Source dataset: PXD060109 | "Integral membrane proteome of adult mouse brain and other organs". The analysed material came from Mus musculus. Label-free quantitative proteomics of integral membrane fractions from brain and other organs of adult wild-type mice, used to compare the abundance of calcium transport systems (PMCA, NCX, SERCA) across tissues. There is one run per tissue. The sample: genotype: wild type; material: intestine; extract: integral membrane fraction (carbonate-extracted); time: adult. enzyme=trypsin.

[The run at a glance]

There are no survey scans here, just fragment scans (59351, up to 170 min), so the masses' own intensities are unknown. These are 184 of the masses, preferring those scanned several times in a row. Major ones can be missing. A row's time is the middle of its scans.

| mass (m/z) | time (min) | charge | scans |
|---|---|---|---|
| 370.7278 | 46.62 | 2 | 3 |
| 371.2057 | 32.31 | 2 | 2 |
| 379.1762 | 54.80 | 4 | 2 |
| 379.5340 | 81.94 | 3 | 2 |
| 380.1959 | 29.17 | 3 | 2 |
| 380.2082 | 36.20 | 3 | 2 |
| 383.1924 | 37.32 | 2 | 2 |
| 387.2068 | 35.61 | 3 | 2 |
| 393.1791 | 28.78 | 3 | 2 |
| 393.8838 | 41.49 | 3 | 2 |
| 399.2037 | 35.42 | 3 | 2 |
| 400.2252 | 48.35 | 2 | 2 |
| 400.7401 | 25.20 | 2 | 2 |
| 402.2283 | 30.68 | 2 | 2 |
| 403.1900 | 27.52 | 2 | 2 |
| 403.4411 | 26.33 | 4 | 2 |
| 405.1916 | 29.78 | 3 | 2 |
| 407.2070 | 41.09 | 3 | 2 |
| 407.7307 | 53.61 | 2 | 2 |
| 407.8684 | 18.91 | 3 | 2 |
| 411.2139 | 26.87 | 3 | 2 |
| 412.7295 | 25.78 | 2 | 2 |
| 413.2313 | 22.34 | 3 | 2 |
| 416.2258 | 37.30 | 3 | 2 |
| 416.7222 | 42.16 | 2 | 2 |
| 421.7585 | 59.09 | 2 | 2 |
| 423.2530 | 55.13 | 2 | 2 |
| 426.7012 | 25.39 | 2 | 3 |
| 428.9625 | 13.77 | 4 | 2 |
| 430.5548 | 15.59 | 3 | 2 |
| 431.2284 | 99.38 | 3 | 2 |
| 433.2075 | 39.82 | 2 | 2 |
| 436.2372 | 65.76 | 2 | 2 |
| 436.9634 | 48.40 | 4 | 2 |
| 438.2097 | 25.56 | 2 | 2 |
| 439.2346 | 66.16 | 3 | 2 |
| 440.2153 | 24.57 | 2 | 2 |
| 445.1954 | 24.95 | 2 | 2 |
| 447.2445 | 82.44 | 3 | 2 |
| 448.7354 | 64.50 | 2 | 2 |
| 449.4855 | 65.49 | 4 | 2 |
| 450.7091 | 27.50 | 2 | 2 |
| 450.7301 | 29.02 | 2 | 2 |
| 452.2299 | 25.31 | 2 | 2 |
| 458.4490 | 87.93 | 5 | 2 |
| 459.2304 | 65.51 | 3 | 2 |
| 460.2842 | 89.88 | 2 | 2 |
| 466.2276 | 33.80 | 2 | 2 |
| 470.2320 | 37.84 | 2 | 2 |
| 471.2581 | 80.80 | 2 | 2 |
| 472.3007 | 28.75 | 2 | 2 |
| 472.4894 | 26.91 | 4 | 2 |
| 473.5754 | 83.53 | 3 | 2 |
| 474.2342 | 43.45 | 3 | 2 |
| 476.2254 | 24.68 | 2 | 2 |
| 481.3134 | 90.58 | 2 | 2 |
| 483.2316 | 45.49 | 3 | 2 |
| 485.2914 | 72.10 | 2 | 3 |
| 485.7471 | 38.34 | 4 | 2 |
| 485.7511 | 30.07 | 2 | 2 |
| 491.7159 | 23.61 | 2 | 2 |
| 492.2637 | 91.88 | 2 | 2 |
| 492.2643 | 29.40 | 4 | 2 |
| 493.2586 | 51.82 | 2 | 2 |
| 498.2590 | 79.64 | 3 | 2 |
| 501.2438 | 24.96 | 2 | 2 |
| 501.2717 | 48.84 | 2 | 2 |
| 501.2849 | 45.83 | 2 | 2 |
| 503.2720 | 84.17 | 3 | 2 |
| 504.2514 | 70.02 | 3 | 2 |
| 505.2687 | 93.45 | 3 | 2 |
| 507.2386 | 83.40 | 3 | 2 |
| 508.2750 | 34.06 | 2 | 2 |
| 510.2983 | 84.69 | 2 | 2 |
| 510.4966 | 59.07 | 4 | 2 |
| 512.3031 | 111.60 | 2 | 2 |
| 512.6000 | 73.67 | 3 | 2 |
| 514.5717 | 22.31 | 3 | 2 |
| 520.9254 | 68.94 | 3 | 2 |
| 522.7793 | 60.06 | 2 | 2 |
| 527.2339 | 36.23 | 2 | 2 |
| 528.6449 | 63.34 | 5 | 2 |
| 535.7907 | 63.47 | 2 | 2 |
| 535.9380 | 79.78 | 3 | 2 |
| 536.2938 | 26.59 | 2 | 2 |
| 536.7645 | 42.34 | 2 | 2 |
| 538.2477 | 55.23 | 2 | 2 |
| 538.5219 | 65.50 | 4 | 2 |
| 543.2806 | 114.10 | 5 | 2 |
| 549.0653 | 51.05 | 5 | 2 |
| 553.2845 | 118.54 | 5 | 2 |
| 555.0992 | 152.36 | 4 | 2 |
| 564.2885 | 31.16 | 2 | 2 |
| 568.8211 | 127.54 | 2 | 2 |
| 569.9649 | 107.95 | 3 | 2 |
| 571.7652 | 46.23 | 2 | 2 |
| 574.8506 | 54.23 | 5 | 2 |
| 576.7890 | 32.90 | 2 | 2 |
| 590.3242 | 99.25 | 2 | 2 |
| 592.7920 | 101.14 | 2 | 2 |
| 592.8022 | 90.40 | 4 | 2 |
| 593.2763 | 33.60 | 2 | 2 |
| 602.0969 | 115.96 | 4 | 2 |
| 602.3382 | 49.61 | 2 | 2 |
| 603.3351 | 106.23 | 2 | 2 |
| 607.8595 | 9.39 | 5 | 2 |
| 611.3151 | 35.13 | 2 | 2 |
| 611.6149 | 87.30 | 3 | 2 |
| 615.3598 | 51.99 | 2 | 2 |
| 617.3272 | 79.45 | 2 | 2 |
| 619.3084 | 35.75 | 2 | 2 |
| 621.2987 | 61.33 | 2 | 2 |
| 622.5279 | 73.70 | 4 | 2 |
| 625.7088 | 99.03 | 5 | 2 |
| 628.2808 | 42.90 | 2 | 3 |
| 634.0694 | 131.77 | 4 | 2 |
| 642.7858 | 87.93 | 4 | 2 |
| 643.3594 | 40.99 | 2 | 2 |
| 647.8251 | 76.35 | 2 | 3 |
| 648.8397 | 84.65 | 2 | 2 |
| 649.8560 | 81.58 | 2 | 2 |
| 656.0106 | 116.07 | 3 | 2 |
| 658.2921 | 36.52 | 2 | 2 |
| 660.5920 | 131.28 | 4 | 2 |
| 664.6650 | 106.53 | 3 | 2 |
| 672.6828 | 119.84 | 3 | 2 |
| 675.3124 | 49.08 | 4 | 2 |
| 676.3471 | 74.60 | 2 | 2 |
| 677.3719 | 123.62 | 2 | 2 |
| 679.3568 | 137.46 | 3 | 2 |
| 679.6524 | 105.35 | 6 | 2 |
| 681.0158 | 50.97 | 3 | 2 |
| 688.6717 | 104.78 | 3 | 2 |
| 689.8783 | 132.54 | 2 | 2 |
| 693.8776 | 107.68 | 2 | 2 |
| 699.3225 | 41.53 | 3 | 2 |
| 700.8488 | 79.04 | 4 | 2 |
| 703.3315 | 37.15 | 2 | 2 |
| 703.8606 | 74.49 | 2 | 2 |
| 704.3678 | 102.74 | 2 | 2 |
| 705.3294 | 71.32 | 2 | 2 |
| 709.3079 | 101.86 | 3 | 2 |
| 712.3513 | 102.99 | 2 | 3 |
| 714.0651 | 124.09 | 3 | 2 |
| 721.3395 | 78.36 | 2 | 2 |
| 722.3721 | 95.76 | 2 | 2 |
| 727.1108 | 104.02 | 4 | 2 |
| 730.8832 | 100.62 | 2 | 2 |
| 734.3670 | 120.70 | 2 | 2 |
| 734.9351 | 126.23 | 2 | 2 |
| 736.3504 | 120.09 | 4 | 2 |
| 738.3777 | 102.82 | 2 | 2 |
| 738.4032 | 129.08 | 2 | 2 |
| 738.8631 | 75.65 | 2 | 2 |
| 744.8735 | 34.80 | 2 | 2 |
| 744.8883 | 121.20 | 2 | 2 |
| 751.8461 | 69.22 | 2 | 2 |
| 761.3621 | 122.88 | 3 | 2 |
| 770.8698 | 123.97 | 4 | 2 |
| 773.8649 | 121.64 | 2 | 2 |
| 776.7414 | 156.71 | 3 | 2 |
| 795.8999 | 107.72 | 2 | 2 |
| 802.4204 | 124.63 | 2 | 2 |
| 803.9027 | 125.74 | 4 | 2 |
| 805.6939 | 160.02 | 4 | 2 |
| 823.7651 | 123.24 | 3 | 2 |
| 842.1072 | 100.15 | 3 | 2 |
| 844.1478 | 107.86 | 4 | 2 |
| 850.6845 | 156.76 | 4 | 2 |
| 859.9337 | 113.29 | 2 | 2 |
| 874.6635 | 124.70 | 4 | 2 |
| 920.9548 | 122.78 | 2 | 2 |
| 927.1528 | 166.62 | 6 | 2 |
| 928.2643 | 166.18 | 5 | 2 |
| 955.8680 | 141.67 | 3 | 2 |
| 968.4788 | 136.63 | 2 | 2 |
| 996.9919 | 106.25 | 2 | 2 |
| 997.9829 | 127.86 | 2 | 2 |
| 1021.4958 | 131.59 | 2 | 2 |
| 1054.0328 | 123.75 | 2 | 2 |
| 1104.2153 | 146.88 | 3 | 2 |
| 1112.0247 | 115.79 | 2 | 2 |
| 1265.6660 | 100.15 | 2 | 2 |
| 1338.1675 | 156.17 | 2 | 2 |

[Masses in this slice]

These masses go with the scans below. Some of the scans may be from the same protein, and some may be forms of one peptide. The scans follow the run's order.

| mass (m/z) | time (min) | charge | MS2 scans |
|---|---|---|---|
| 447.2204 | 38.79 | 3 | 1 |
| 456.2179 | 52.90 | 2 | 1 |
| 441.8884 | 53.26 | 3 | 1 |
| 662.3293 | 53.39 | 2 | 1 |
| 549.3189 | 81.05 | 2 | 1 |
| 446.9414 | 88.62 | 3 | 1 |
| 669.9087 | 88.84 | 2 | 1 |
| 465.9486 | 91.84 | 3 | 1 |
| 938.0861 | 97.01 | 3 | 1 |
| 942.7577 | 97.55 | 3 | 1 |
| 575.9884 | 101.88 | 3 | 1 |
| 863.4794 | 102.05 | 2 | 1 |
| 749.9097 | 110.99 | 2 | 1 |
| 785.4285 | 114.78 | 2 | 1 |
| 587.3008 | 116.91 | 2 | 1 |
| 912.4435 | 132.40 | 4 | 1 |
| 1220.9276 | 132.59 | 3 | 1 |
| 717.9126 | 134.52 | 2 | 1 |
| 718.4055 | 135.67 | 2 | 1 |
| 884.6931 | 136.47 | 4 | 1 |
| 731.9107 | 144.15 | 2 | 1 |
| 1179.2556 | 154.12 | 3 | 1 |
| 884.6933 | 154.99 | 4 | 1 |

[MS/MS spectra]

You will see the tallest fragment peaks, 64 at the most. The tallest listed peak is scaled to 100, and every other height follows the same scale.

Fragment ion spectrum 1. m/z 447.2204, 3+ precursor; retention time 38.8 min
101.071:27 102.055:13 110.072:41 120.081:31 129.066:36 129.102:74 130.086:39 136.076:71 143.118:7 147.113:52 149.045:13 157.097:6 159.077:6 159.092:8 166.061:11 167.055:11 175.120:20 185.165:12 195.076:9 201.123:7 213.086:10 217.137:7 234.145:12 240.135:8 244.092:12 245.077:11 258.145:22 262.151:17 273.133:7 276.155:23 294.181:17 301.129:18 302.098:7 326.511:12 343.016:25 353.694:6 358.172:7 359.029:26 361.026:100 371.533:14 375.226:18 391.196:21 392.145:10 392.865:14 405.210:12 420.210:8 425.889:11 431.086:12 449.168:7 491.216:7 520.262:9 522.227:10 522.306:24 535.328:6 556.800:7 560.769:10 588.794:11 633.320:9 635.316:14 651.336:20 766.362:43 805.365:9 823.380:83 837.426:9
Peak assignments:
Q immonium	101.071
H immonium	110.072
F immonium	120.081
y1-H2O	129.102
y1-NH3	130.086
Y immonium	136.076
y1	147.113
a2	273.133
y2	294.181
b2	301.129
int(KND)	358.172
y9+++	392.865
y3-NH3	405.210
precursor-CH4SO+++	425.889
y8++	520.262
y4	535.328
y9-CH4SO++	556.800
y9++	588.794
Shortlist:
* YHKNDM[+15.9949]LQFK, probability 0.99
Protein: Sucrase-isomaltase, intestinal (Sis, F8VQM5)

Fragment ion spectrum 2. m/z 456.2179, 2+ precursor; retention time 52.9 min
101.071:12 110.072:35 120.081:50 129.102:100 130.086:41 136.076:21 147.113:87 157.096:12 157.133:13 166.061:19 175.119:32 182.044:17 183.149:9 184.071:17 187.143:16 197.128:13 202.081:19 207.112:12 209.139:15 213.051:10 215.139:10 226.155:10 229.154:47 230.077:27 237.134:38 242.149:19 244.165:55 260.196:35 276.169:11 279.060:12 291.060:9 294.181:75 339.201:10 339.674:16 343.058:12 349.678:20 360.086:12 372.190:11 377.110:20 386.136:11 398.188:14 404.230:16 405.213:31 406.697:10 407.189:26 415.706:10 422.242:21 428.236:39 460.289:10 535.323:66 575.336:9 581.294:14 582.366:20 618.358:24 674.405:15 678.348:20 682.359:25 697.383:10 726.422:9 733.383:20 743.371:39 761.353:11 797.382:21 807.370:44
Against scan 1, the neutral mass is about 428.22 Da lighter. Shared peaks include that scan's y1, y2 and y4.
Peak assignments:
Q immonium	101.071
F immonium	120.081
y1-H2O	129.102
y1-NH3	130.086
y1	147.113
a2	202.081
b2-NH3	213.051
b2	230.077
y2-H2O	276.169
y2	294.181
b3-NH3	360.086
b3	377.110
y3-H2O	404.230
y3-NH3	405.213
y3	422.242
y4	535.323
y5-CH4SO	618.358
y5	682.359
y6-CH4SO	733.383
y6	797.382
Shortlist:
* NDM[+15.9949]LQFK, probability 0.99
Protein: Sucrase-isomaltase, intestinal (Sis, F8VQM5)

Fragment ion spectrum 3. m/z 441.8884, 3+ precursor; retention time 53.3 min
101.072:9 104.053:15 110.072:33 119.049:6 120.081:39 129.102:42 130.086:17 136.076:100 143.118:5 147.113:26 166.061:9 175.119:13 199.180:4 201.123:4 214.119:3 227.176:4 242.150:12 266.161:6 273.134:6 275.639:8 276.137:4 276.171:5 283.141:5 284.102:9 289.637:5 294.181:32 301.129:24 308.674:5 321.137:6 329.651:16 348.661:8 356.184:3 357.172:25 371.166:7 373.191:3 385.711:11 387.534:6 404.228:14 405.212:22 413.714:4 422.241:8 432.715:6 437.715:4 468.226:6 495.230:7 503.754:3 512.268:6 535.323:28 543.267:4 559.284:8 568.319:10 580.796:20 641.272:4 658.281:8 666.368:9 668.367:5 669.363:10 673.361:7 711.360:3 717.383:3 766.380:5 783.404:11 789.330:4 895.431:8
Against scan 1, this peptide measures about 16.00 Da lighter. Recurring here: scan 1's b2, y1, y2 and y4. Moved by the same mass, divided by the ion's charge: scan 1's y8++ to 512.268, y9++ to 580.796, y9+++ to 387.534.
Peak assignments:
Q immonium	101.072
M immonium	104.053
H immonium	110.072
F immonium	120.081
y1-H2O	129.102
y1-NH3	130.086
Y immonium	136.076
y1	147.113
int(LQ)	242.150
int(HK)	266.161
a2	273.134
y2-H2O	276.171
y2	294.181
b2	301.129
b5-NH3++	321.137
b5++	329.651
int(MLQ)	373.191
y9+++	387.534
y3-H2O	404.228
y3-NH3	405.212
y3	422.241
int(HKND)	495.230
y8-NH3++	503.754
y8++	512.268
y4	535.323
b4	543.267
y9++	580.796
b5-NH3	641.272
y5	666.368
b6	789.330
y7	895.431
Shortlist:
* YHKNDMLQFK, probability 0.99
Protein: Sucrase-isomaltase, intestinal (Sis, F8VQM5)

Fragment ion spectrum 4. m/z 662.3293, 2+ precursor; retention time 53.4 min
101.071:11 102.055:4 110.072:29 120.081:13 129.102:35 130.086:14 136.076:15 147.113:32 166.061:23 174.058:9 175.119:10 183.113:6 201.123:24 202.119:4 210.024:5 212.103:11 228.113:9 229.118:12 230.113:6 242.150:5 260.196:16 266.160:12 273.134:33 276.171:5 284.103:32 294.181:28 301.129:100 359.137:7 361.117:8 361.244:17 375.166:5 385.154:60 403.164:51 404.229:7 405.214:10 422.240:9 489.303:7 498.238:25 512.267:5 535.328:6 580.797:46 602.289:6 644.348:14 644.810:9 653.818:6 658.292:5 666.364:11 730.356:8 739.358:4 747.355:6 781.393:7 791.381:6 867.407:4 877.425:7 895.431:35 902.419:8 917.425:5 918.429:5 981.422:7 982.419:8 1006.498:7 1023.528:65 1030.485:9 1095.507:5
Same neutral mass as scan 3, in a different charge state and at about the same time. The peaks in common include that scan's y1, y2, y3, y4, y5, y7, y8++ and y9++.
Peak assignments:
Q immonium	101.071
H immonium	110.072
F immonium	120.081
y1-H2O	129.102
y1-NH3	130.086
Y immonium	136.076
y1	147.113
int(LQ)	242.150
int(HK)	266.160
a2	273.134
y2-H2O	276.171
y2	294.181
b2	301.129
int(NDM)	361.117
y3-H2O	404.229
y3-NH3	405.214
y3	422.240
y8++	512.267
y4	535.328
y9++	580.797
precursor-NH3++	653.818
b5	658.292
y5	666.364
y6	781.393
y7-H2O	877.425
y7	895.431
b7	902.419
y8-NH3	1006.498
y8	1023.528
b8	1030.485
Shortlist:
* YHKNDMLQFK, probability 0.99
Protein: Sucrase-isomaltase, intestinal (Sis, F8VQM5)

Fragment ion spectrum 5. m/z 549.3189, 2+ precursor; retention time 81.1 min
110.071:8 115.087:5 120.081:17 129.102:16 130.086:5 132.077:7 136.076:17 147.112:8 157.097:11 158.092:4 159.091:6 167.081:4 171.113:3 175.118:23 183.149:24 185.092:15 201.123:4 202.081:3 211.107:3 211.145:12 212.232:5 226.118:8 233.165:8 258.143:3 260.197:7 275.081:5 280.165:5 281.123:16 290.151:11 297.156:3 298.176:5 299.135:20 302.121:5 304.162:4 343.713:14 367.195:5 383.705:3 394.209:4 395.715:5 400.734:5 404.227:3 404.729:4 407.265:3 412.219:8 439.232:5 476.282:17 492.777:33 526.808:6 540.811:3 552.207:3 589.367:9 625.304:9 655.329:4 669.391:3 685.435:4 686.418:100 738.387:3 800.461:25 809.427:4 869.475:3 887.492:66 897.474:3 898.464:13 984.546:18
Peak assignments:
int(PS-CO)	157.097
y1-NH3	158.092
int(PS-H2O)	167.081
y1	175.118
a2	183.149
int(PS)	185.092
int(IS)	201.123
int(SN)	202.081
b2	211.145
b3-H2O	280.165
int(PSN-H2O)	281.123
b3	298.176
int(PSN)	299.135
y6++	343.713
b4-H2O	394.209
y7++	400.734
b4	412.219
y4	476.282
y9++	492.777
precursor-NH3++	540.811
y5	589.367
y6-NH3	669.391
y6	686.418
y7	800.461
y8-H2O	869.475
y8	887.492
y9	984.546
Shortlist:
* LPSNPISTLR, probability 0.99
Protein: Sucrase-isomaltase, intestinal (Sis, F8VQM5)

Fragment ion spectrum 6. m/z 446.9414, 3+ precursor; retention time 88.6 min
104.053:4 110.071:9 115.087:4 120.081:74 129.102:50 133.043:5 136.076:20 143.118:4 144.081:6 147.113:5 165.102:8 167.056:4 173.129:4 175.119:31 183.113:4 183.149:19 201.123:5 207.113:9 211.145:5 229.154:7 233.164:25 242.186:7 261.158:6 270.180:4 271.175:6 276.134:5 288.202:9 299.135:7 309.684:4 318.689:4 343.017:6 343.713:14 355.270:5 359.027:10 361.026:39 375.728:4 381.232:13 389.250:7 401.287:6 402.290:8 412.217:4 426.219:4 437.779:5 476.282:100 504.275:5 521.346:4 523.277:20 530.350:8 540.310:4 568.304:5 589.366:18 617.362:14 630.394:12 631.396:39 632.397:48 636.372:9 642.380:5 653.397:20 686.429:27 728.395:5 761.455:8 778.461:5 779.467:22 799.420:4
Compared with scan 5, this peptide measures about 241.18 Da heavier. Shared peaks include that scan's y1, y4, y5 and y6++. Shifted by that mass: scan 5's b4 to 653.397 (b6 here).
Peak assignments:
y1	175.119
b2	242.186
b5++	270.180
y2-NH3	271.175
y2	288.202
int(PSN)	299.135
b6-NH3++	318.689
y6++	343.713
b3	355.270
b7++	375.728
y3	389.250
int(LPSN)	412.217
y4	476.282
b5-H2O	521.346
y10-H2O++	540.310
y5	589.366
b6-NH3	636.372
b6	653.397
Shortlist:
* IKLPSNPISTLR, probability 0.99
Protein: Sucrase-isomaltase, intestinal (Sis, F8VQM5)

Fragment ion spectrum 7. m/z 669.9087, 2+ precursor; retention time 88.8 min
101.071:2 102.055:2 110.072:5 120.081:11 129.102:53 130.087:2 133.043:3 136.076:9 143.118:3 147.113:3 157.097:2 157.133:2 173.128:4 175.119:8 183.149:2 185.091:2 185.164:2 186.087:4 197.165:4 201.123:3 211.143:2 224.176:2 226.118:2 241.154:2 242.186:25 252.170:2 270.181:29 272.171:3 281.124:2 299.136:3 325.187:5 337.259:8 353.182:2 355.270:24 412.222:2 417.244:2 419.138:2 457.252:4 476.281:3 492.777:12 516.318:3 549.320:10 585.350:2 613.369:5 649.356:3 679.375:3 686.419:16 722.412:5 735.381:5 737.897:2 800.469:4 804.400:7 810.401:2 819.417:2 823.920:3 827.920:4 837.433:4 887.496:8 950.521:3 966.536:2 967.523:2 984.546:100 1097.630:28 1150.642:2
Same neutral mass as scan 6, in a different charge state and at about the same time. Shared peaks include that scan's b2, b3, y1 and y4.
Peak assignments:
int(PS-CO)	157.097
int(IS-CO)	173.128
y1	175.119
int(LP-CO)	183.149
int(PS)	185.091
int(IS)	201.123
int(LP)	211.143
b2-H2O	224.176
b2	242.186
int(PSN-H2O)	281.124
int(PSN)	299.136
int(NPI)	325.187
b3-H2O	337.259
b3	355.270
int(LPSN)	412.222
y4	476.281
y9++	492.777
y10++	549.320
y11++	613.369
y6	686.419
y7	800.469
y8	887.496
y9-H2O	966.536
y9-NH3	967.523
y9	984.546
y10	1097.630
Shortlist:
* IKLPSNPISTLR, probability 0.99
Protein: Sucrase-isomaltase, intestinal (Sis, F8VQM5)

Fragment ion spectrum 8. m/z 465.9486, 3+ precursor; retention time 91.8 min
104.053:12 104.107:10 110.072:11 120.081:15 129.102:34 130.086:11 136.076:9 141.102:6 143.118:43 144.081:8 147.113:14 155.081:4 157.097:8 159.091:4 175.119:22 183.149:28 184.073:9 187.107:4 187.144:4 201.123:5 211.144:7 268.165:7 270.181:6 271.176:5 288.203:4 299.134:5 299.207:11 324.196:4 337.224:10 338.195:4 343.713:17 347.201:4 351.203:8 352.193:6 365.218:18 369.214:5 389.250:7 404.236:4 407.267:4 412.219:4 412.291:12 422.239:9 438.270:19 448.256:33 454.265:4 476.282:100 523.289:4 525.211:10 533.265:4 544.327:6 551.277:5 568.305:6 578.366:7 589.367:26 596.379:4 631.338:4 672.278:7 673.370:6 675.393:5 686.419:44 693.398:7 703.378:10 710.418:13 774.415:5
Relative to scan 7, the neutral mass is about 57.02 Da heavier. The peaks in common include that scan's y1, y4 and y6. Moved by the same mass: scan 7's b2 to 299.207, b3 to 412.291.
Peak assignments:
b2-H2O++	141.102
y1	175.119
y2-NH3	271.176
y2	288.203
int(PSN)	299.134
b2	299.207
y6++	343.713
b6-NH3++	347.201
y3	389.250
b7++	404.236
int(LPSN)	412.219
b3	412.291
y4	476.282
b5-H2O	578.366
y5	589.367
b5	596.379
y6	686.419
b6-NH3	693.398
b6	710.418
Shortlist:
* IK[+57.0215]LPSNPISTLR, probability 0.60
* [+57.0215]-IKLPSNPISTLR, probability 0.15
Localization is not certain.
Protein: Sucrase-isomaltase, intestinal (Sis, F8VQM5), if the peptide is right

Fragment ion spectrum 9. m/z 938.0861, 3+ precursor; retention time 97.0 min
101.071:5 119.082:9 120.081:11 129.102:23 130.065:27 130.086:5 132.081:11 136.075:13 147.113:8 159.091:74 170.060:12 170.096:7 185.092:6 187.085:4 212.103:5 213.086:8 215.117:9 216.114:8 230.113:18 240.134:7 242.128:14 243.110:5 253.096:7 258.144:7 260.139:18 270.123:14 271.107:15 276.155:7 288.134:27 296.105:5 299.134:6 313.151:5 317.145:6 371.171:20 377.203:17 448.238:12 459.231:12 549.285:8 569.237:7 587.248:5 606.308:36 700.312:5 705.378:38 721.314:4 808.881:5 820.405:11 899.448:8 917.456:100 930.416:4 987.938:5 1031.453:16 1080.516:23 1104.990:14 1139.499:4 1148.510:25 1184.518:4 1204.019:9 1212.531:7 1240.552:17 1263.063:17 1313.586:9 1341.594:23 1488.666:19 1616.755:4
Peak assignments:
Q immonium	101.071
F immonium	120.081
y1-H2O	129.102
y1-NH3	130.086
Y immonium	136.075
y1	147.113
W immonium	159.091
int(PD-CO)	185.092
int(TQ-H2O)	212.103
int(PD)	213.086
y4-NH3++	216.114
int(TQ)	230.113
y2-H2O	258.144
a2	260.139
b2-H2O	270.123
y2	276.155
b2	288.134
int(TQS-H2O)	299.134
int(TQS)	317.145
b3-H2O	371.171
y3	377.203
y4	448.238
y9++	459.231
y5	549.285
b5-NH3	587.248
y6	606.308
y7	705.378
y14++	808.881
y8	820.405
y9-H2O	899.448
y9	917.456
y16++	930.416
y17++	987.938
y18++	1031.453
y10	1080.516
y19++	1104.990
y20-H2O++	1139.499
y20++	1148.510
y21-NH3++	1204.019
y21++	1212.531
y11	1240.552
y22++	1263.063
y23++	1313.586
y12	1341.594
y13	1488.666
y14	1616.755
Shortlist:
* WTTQSFSDNEKFTC[+57.0215]YPDVGTATEK, probability 0.99
Protein: Sucrase-isomaltase, intestinal (Sis, F8VQM5)

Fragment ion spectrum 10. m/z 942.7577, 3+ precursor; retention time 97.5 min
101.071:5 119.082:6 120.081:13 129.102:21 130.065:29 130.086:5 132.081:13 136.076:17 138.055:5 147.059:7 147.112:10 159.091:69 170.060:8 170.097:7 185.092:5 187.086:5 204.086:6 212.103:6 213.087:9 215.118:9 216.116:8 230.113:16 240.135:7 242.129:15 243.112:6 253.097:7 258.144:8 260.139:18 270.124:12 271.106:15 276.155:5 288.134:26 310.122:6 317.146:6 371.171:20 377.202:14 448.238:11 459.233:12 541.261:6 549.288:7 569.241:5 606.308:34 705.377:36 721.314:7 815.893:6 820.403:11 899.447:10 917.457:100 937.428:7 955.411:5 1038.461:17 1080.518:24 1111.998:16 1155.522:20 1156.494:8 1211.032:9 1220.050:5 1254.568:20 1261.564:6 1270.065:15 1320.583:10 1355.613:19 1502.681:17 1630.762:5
Compared with scan 9, this peptide measures about 14.01 Da heavier. Shared peaks include that scan's y4, y5, y6, y7, y8, y9, y9++ and y10. Shifted by that mass, divided by the ion's charge: that scan's y11 to 1254.568, y12 to 1355.613, y13 to 1502.681, y14 to 1630.762, y14++ to 815.893.
Peak assignments:
Q immonium	101.071
F immonium	120.081
y1-H2O	129.102
y1-NH3	130.086
Y immonium	136.076
y1	147.112
W immonium	159.091
int(PD-CO)	185.092
int(TQ-H2O)	212.103
int(PD)	213.087
int(TQ)	230.113
y2-H2O	258.144
a2	260.139
b2-H2O	270.124
y2	276.155
b2	288.134
int(TQS)	317.146
b3-H2O	371.171
y3	377.202
y4	448.238
y9++	459.233
int(PDVGTA)	541.261
y5	549.288
y6	606.308
y7	705.377
y14++	815.893
y8	820.403
y9-H2O	899.447
y9	917.457
y16++	937.428
b15++	955.411
y18++	1038.461
y10	1080.518
y19++	1111.998
y20++	1155.522
y21-NH3++	1211.032
y11	1254.568
y22-NH3++	1261.564
y22++	1270.065
y23++	1320.583
y12	1355.613
y13	1502.681
y14	1630.762
Shortlist:
* WTTQSFSDNEKFTC[+71.0371]YPDVGTATEK, probability 0.90
Protein: Sucrase-isomaltase, intestinal (Sis, F8VQM5)

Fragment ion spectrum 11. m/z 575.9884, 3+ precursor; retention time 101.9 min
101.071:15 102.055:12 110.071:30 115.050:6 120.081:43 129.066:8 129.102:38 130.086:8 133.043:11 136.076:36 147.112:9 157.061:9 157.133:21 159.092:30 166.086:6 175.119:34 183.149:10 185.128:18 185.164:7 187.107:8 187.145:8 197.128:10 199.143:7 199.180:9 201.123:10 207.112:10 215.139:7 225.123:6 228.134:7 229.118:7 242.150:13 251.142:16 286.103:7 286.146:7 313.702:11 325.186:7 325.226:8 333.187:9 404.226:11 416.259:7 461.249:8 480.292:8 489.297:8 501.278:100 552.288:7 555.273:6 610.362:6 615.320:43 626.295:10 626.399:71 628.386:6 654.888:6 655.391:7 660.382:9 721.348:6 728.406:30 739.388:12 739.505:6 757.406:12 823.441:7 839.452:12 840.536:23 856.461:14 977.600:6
Peak assignments:
Q immonium	101.071
E immonium	102.055
a2	157.133
y1	175.119
b2	185.128
y5++	251.142
b4-H2O	325.186
y3	333.187
y4	404.226
y5	501.278
b7-H2O	610.362
y6	615.320
y7	728.406
b8-H2O	739.388
b8	757.406
y8	856.461
Shortlist:
* LATGITAELQLNPASAR, probability 0.99
Protein: Sucrase-isomaltase, intestinal (Sis, F8VQM5)

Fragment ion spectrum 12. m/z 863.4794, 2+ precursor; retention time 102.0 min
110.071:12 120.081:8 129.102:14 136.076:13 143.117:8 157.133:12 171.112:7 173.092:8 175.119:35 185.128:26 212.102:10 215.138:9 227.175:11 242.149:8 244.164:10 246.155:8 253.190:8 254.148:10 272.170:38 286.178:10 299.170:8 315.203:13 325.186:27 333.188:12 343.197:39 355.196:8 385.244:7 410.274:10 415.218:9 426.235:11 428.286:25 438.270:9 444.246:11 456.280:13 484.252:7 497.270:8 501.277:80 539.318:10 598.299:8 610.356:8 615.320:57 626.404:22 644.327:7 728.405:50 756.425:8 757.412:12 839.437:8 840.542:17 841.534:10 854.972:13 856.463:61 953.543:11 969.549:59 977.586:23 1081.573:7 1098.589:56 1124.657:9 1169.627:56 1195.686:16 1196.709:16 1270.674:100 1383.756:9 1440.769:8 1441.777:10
Same neutral mass as scan 11, in a different charge state and at about the same time. The peaks in common include that scan's b2, b8, y1, y3, y5, y6, y7 and y8.
Peak assignments:
int(GI-CO)	143.117
a2	157.133
int(GI)	171.112
int(AT)	173.092
y1	175.119
b2	185.128
int(NP)	212.102
int(IT)	215.138
int(LQ)	242.149
y2	246.155
b3	286.178
a4	315.203
b4-H2O	325.186
y3	333.188
b4	343.197
int(ITAE)	415.218
a5	428.286
b5-H2O	438.270
b5	456.280
y5-NH3	484.252
y5	501.277
b6-H2O	539.318
y6-NH3	598.299
b7-H2O	610.356
y6	615.320
y7	728.405
b8	757.412
y8-NH3	839.437
precursor-NH3++	854.972
y8	856.463
y9	969.549
y10	1098.589
y11	1169.627
y12	1270.674
y13	1383.756
y14	1440.769
y14 isotope	1441.777
Shortlist:
* LATGITAELQLNPASAR, probability 0.99
Protein: Sucrase-isomaltase, intestinal (Sis, F8VQM5)

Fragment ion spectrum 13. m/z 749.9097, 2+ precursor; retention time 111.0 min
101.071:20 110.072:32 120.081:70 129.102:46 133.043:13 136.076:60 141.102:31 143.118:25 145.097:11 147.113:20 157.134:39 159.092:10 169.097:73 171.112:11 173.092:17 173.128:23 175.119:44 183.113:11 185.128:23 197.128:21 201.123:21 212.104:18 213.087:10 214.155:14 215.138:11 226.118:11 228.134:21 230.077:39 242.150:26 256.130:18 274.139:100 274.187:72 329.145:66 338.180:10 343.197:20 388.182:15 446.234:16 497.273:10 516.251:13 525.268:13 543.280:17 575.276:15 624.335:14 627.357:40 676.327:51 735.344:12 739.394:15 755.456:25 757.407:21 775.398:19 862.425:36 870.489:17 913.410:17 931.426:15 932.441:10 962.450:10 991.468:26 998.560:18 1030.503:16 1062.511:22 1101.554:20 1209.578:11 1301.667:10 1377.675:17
Compared with scan 11, this peptide measures about 227.14 Da lighter. Recurring here: that scan's b2 and b8. Moved by the same mass: scan 11's y5 to 274.139 (y3 here), y6 to 388.182 (y4 here).
Peak assignments:
Q immonium	101.071
a2	157.134
b2	185.128
y3-H2O	256.130
y3	274.139
b4	343.197
y4	388.182
b8-H2O	739.394
b8	757.407
b9	870.489
Shortlist:
* LATGITAELQLNPAS, probability 0.99
Protein: Sucrase-isomaltase, intestinal (Sis, F8VQM5)

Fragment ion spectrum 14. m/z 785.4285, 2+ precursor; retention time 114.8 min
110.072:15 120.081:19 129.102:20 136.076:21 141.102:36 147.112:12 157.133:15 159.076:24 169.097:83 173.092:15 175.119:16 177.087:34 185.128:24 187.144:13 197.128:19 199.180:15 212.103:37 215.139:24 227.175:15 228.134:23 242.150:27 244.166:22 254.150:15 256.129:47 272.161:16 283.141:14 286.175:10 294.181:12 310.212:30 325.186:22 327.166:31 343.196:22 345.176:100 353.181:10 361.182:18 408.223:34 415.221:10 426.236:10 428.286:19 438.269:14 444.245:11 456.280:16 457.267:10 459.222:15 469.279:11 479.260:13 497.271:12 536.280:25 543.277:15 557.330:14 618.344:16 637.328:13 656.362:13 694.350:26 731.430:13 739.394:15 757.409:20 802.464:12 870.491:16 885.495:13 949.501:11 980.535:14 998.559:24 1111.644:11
Against scan 13, this peptide measures about 71.04 Da heavier. Recurring here: scan 13's b2, b4, b8 and b9. Moved by the same mass: that scan's y3 to 345.176 (y4 here), y4 to 459.222 (y5 here).
Peak assignments:
a2	157.133
y2-H2O	159.076
y2	177.087
b2	185.128
int(TGI-H2O)	254.150
int(PAS)	256.129
int(TGI)	272.161
int(NPA)	283.141
b3	286.175
b4-H2O	325.186
y4-H2O	327.166
b4	343.196
y4	345.176
int(ITAE)	415.221
a5	428.286
b5-H2O	438.269
b5	456.280
y5	459.222
int(LQLN)	469.279
b6	557.330
b8-H2O	739.394
b8	757.409
b9	870.491
b10-H2O	980.535
b10	998.559
b11	1111.644
Shortlist:
* LATGITAELQLNPASA, probability 0.99
Protein: Sucrase-isomaltase, intestinal (Sis, F8VQM5)

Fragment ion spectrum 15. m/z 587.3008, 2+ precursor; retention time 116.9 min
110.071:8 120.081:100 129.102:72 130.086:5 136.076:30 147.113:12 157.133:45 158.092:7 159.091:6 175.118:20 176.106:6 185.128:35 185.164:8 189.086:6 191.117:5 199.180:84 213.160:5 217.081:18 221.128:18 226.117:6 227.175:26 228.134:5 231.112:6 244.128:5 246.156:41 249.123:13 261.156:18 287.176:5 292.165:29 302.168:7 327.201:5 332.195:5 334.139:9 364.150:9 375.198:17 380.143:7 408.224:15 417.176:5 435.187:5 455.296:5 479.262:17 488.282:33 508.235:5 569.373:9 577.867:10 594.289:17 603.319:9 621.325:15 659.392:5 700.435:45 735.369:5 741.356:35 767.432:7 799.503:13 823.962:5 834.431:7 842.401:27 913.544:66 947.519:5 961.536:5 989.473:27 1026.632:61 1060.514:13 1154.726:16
Peak assignments:
F immonium	120.081
y1-H2O	129.102
y1-NH3	130.086
y1	147.113
a2	157.133
b2	185.128
y2-NH3	244.128
y2	261.156
b3	332.195
int(FDA)	334.139
int(TFD)	364.150
y3	408.224
int(TFDA)	435.187
y4	479.262
y5	594.289
y6	741.356
y7	842.401
y8	989.473
y9	1060.514
Shortlist:
* LAFTFDAFNK, probability 0.99
Protein: Sucrase-isomaltase, intestinal (Sis, F8VQM5)

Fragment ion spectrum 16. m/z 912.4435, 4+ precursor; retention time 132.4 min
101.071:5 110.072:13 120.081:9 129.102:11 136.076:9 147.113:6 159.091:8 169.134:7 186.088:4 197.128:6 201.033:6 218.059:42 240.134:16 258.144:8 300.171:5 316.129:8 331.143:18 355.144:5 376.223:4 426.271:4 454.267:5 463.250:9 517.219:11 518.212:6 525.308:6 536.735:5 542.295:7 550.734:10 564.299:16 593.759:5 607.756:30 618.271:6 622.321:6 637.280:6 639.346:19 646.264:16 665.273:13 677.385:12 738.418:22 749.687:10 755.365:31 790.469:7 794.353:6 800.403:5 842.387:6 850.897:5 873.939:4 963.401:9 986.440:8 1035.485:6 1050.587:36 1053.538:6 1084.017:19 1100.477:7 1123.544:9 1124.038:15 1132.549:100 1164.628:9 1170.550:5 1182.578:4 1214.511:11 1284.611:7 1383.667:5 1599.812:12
Peak assignments:
Q immonium	101.071
H immonium	110.072
F immonium	120.081
y1-H2O	129.102
Y immonium	136.076
y1	147.113
W immonium	159.091
int(PV-CO)	169.134
int(AN)	186.088
int(PV)	197.128
b2	218.059
y2-NH3	258.144
int(IW)	300.171
int(WE)	316.129
b3	331.143
int(PPC[+57.0215])	355.144
y3	376.223
int(PVSGL)	454.267
y4	463.250
b4	517.219
y5	564.299
a5	618.271
b5	646.264
int(PPC[+57.0215]YF)	665.273
y6	677.385
y19+++	755.365
y7	790.469
y14++	800.403
b7	842.387
y15++	873.939
b9	986.440
y17++	1035.485
y9	1050.587
y18++	1084.017
y19-H2O++	1123.544
y19-NH3++	1124.038
y19++	1132.549
y10	1164.628
b11	1170.550
b12	1284.611
b13	1383.667
y14	1599.812
Shortlist:
* GC[+57.0215]IWEPVSGLANVPPC[+57.0215]YFPSNHNPYLLTSTQK, probability 0.99
Protein: Sucrase-isomaltase, intestinal (Sis, F8VQM5)

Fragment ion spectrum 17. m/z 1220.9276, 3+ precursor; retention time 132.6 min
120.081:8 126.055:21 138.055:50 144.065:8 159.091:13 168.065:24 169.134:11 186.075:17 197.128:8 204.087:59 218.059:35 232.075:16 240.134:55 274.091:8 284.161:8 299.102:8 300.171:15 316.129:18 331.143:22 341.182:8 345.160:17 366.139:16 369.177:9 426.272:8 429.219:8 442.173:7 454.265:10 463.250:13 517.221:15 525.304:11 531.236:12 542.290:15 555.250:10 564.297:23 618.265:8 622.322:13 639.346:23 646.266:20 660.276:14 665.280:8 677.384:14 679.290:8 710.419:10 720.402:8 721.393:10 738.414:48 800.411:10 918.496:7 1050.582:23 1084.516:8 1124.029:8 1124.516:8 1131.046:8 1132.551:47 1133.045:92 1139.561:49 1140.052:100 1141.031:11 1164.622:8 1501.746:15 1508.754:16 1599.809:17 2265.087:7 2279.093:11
Peak assignments:
F immonium	120.081
W immonium	159.091
b2	218.059
int(PVS)	284.161
b3	331.143
int(PVSG)	341.182
int(PVSGL)	454.265
y4	463.250
b4	517.221
int(PVSGLA)	525.304
y5	564.297
b5	646.266
y6	677.384
int(PPC[+71.0371]YF)	679.290
y14++	800.411
y9	1050.582
y19-NH3++	1131.046
y19++	1139.561
y10	1164.622
y14	1599.809
Shortlist:
* GC[+57.0215]IWEPVSGLANVPPC[+71.0371]YFPSNHNPYLLTSTQK, probability 0.35
Protein: Sucrase-isomaltase, intestinal (Sis, F8VQM5), if the peptide is right

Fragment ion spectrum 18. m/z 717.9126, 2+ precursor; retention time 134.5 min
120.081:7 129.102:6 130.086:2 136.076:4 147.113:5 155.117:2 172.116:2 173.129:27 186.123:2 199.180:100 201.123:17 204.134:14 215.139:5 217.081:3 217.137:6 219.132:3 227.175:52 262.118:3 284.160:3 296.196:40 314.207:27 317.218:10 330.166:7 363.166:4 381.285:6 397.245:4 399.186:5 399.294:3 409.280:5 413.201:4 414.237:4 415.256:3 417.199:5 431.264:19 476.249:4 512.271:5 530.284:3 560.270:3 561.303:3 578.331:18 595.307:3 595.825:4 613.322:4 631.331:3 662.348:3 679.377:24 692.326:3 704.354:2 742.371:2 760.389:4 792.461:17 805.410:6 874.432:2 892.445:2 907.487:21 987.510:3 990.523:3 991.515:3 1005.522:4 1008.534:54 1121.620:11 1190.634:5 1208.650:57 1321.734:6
Peak assignments:
F immonium	120.081
y1-H2O	129.102
y1-NH3	130.086
y1	147.113
int(LS-CO)	173.129
y2-H2O	186.123
a2	199.180
int(LS)	201.123
y2	204.134
int(IT)	215.139
int(TD)	217.081
b2	227.175
int(FN)	262.118
b3-H2O	296.196
b3	314.207
y3	317.218
int(ITD)	330.166
int(TFN)	363.166
b4-H2O	409.280
y4-NH3	414.237
int(LSIT)	415.256
int(SITD)	417.199
y4	431.264
int(LTFN)	476.249
y5	578.331
y11-H2O++	595.825
y6-NH3	662.348
y6	679.377
y7	792.461
y8	907.487
y9-H2O	990.523
y9-NH3	991.515
y9	1008.534
y10	1121.620
y11-H2O	1190.634
y11	1208.650
y12	1321.734
Shortlist:
* ILSITDLTFNLGK, probability 0.99
Protein: Sucrase-isomaltase, intestinal (Sis, F8VQM5)

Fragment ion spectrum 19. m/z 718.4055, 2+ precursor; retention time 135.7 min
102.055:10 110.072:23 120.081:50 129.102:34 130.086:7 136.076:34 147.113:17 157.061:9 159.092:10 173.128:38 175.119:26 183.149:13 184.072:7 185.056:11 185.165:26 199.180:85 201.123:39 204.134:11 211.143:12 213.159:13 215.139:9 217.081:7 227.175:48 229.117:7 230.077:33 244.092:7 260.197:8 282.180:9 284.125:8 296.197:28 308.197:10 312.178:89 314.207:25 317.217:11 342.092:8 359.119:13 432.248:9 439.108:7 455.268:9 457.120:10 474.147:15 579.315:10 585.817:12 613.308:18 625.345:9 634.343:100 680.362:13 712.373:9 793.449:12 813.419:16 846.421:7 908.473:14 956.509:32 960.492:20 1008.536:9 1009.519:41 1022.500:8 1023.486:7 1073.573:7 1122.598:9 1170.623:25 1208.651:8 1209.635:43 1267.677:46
Against scan 18, the neutral mass is about 0.99 Da heavier. Recurring here: that scan's b2, b3, y1, y2 and y3. Shifted by that mass: that scan's y4 to 432.248, y5 to 579.315, y6 to 680.362, y7 to 793.449, y8 to 908.473.
Peak assignments:
F immonium	120.081
y1-H2O	129.102
y1-NH3	130.086
y1	147.113
a2	199.180
y2	204.134
b2	227.175
b3-H2O	296.197
b3	314.207
y3	317.217
y4	432.248
y5	579.315
y6	680.362
y7	793.449
y8	908.473
y9	1009.519
y10	1122.598
y11	1209.635
Shortlist:
* ILSITDLTFN[+0.9840]LGK, probability 0.99
Protein: Sucrase-isomaltase, intestinal (Sis, F8VQM5)

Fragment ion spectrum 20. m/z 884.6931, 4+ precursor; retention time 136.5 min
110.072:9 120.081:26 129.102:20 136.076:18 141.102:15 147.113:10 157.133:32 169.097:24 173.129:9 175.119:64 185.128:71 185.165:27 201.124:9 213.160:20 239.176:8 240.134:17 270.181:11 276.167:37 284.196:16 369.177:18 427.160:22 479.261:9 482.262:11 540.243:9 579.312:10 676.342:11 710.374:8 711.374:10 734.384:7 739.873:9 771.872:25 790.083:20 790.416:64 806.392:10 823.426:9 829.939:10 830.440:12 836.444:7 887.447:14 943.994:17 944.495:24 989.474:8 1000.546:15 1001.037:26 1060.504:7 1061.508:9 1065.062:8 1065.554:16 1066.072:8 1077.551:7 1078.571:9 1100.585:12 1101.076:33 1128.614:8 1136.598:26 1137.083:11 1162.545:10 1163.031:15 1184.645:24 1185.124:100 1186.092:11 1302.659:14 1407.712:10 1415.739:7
Compared with scan 15, the neutral mass is about 2362.16 Da heavier. Recurring here: that scan's y1, y4, y8 and y9.
Peak assignments:
H immonium	110.072
F immonium	120.081
y1-H2O	129.102
y1	147.113
a2	185.165
b2	213.160
y4++	240.134
b3	270.181
y4	479.261
y8	989.474
y9	1060.504
y9 isotope	1061.508
y12	1407.712
Shortlist:
* VLGLSATVTAVTVGENDQQMNPHLAFTFDAFNK, probability 0.90
Protein: Sucrase-isomaltase, intestinal (Sis, F8VQM5)

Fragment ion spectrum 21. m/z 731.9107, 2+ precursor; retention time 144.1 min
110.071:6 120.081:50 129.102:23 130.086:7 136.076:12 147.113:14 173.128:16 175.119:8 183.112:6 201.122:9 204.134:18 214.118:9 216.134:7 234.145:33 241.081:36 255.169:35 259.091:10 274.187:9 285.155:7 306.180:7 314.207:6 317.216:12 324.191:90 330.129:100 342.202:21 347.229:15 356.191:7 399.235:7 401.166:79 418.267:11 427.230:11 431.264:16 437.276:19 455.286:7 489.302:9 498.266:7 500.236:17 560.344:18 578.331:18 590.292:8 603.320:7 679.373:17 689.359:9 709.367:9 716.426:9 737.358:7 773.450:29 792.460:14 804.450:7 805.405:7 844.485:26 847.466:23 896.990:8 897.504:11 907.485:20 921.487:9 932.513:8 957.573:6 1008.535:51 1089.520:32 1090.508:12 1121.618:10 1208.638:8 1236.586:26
Relative to scan 18, this peptide measures about 28.00 Da heavier. Recurring here: scan 18's y4, y5, y6, y7, y8, y9, y10 and y11. Shifted by that mass: that scan's b2 to 255.169, b3 to 342.202.
Peak assignments:
F immonium	120.081
y1-H2O	129.102
y1-NH3	130.086
y1	147.113
y2	204.134
b2	255.169
int(NLG)	285.155
a3	314.207
y3	317.216
b3-H2O	324.191
b3	342.202
y4	431.264
b4-H2O	437.276
b4	455.286
y5	578.331
y6	679.373
y7	792.460
y8	907.485
y9	1008.535
y10	1121.618
y11	1208.638
Shortlist:
* [+27.9949]-ILSITDLTFNLGK, probability 0.90
Protein: Sucrase-isomaltase, intestinal (Sis, F8VQM5)

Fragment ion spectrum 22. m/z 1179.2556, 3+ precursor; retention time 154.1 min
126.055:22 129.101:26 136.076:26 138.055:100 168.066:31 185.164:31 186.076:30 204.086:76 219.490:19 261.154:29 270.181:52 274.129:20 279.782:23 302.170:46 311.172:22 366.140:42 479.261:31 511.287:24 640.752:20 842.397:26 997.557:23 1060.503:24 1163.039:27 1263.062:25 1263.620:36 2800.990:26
Same neutral mass as scan 20, at another charge, but 18 min later. Shared peaks include scan 20's b3, y4 and y9.
Peak assignments:
y1-H2O	129.101
a2	185.164
y2	261.154
b3	270.181
int(TVT)	302.170
y4	479.261
y7	842.397
y9	1060.503
Shortlist:
* VLGLSATVTAVTVGENDQQMNPHLAFTFDAFNK, probability 0.60
Protein: Sucrase-isomaltase, intestinal (Sis, F8VQM5), if the peptide is right

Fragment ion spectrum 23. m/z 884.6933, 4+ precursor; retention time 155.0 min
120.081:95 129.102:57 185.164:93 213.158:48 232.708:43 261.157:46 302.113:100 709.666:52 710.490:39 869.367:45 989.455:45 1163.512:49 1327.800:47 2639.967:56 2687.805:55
Peak assignments:
F immonium	120.081
y1-H2O	129.102
a2	185.164
b2	213.158
y2	261.157
y8	989.455
Shortlist:
* VLGLSATVTAVTVGENDQQMNPHLAFTFDAFNK, probability 0.60
Protein: Sucrase-isomaltase, intestinal (Sis, F8VQM5), if the peptide is right

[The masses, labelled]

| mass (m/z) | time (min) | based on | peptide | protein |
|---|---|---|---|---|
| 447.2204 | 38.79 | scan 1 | YHKNDM[+15.9949]LQFK | Sis |
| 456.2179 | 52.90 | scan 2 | NDM[+15.9949]LQFK | Sis |
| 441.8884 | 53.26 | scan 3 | YHKNDMLQFK | Sis |
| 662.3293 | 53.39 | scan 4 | YHKNDMLQFK | Sis |
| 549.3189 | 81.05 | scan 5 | LPSNPISTLR | Sis |
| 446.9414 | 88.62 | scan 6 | IKLPSNPISTLR | Sis |
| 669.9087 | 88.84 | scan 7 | IKLPSNPISTLR | Sis |
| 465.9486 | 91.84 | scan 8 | IK[+57.0215]LPSNPISTLR (uncertain) | Sis, if the peptide is right |
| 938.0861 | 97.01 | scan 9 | WTTQSFSDNEKFTC[+57.0215]YPDVGTATEK | Sis |
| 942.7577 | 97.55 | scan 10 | WTTQSFSDNEKFTC[+71.0371]YPDVGTATEK | Sis |
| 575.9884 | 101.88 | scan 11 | LATGITAELQLNPASAR | Sis |
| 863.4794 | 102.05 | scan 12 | LATGITAELQLNPASAR | Sis |
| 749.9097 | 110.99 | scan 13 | LATGITAELQLNPAS | Sis |
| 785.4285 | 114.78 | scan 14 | LATGITAELQLNPASA | Sis |
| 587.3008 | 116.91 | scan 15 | LAFTFDAFNK | Sis |
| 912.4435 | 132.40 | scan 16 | GC[+57.0215]IWEPVSGLANVPPC[+57.0215]YFPSNHNPYLLTSTQK | Sis |
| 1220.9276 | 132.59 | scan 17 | GC[+57.0215]IWEPVSGLANVPPC[+71.0371]YFPSNHNPYLLTSTQK (only a guess) | Sis, if the peptide is right |
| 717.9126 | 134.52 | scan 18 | ILSITDLTFNLGK | Sis |
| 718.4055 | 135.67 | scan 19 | ILSITDLTFN[+0.9840]LGK | Sis |
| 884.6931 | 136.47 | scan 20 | VLGLSATVTAVTVGENDQQMNPHLAFTFDAFNK | Sis |
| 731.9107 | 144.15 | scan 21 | [+27.9949]-ILSITDLTFNLGK | Sis |
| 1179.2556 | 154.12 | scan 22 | VLGLSATVTAVTVGENDQQMNPHLAFTFDAFNK (uncertain) | Sis, if the peptide is right |
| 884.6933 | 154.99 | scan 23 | VLGLSATVTAVTVGENDQQMNPHLAFTFDAFNK (uncertain) | Sis, if the peptide is right |

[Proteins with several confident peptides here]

- Scans 1, 2, 3, 4, 5, 6, 7, 9, 10, 11, 12, 13, 14, 15, 16, 18, 19, 20 and 21: 12 peptides of Sucrase-isomaltase, intestinal (Sis, F8VQM5). These scans cover residues 870-915, 921-944, 950-1010 and 1015-1024 of its 1818 residues. Scans 8, 17, 22 and 23 may belong here too.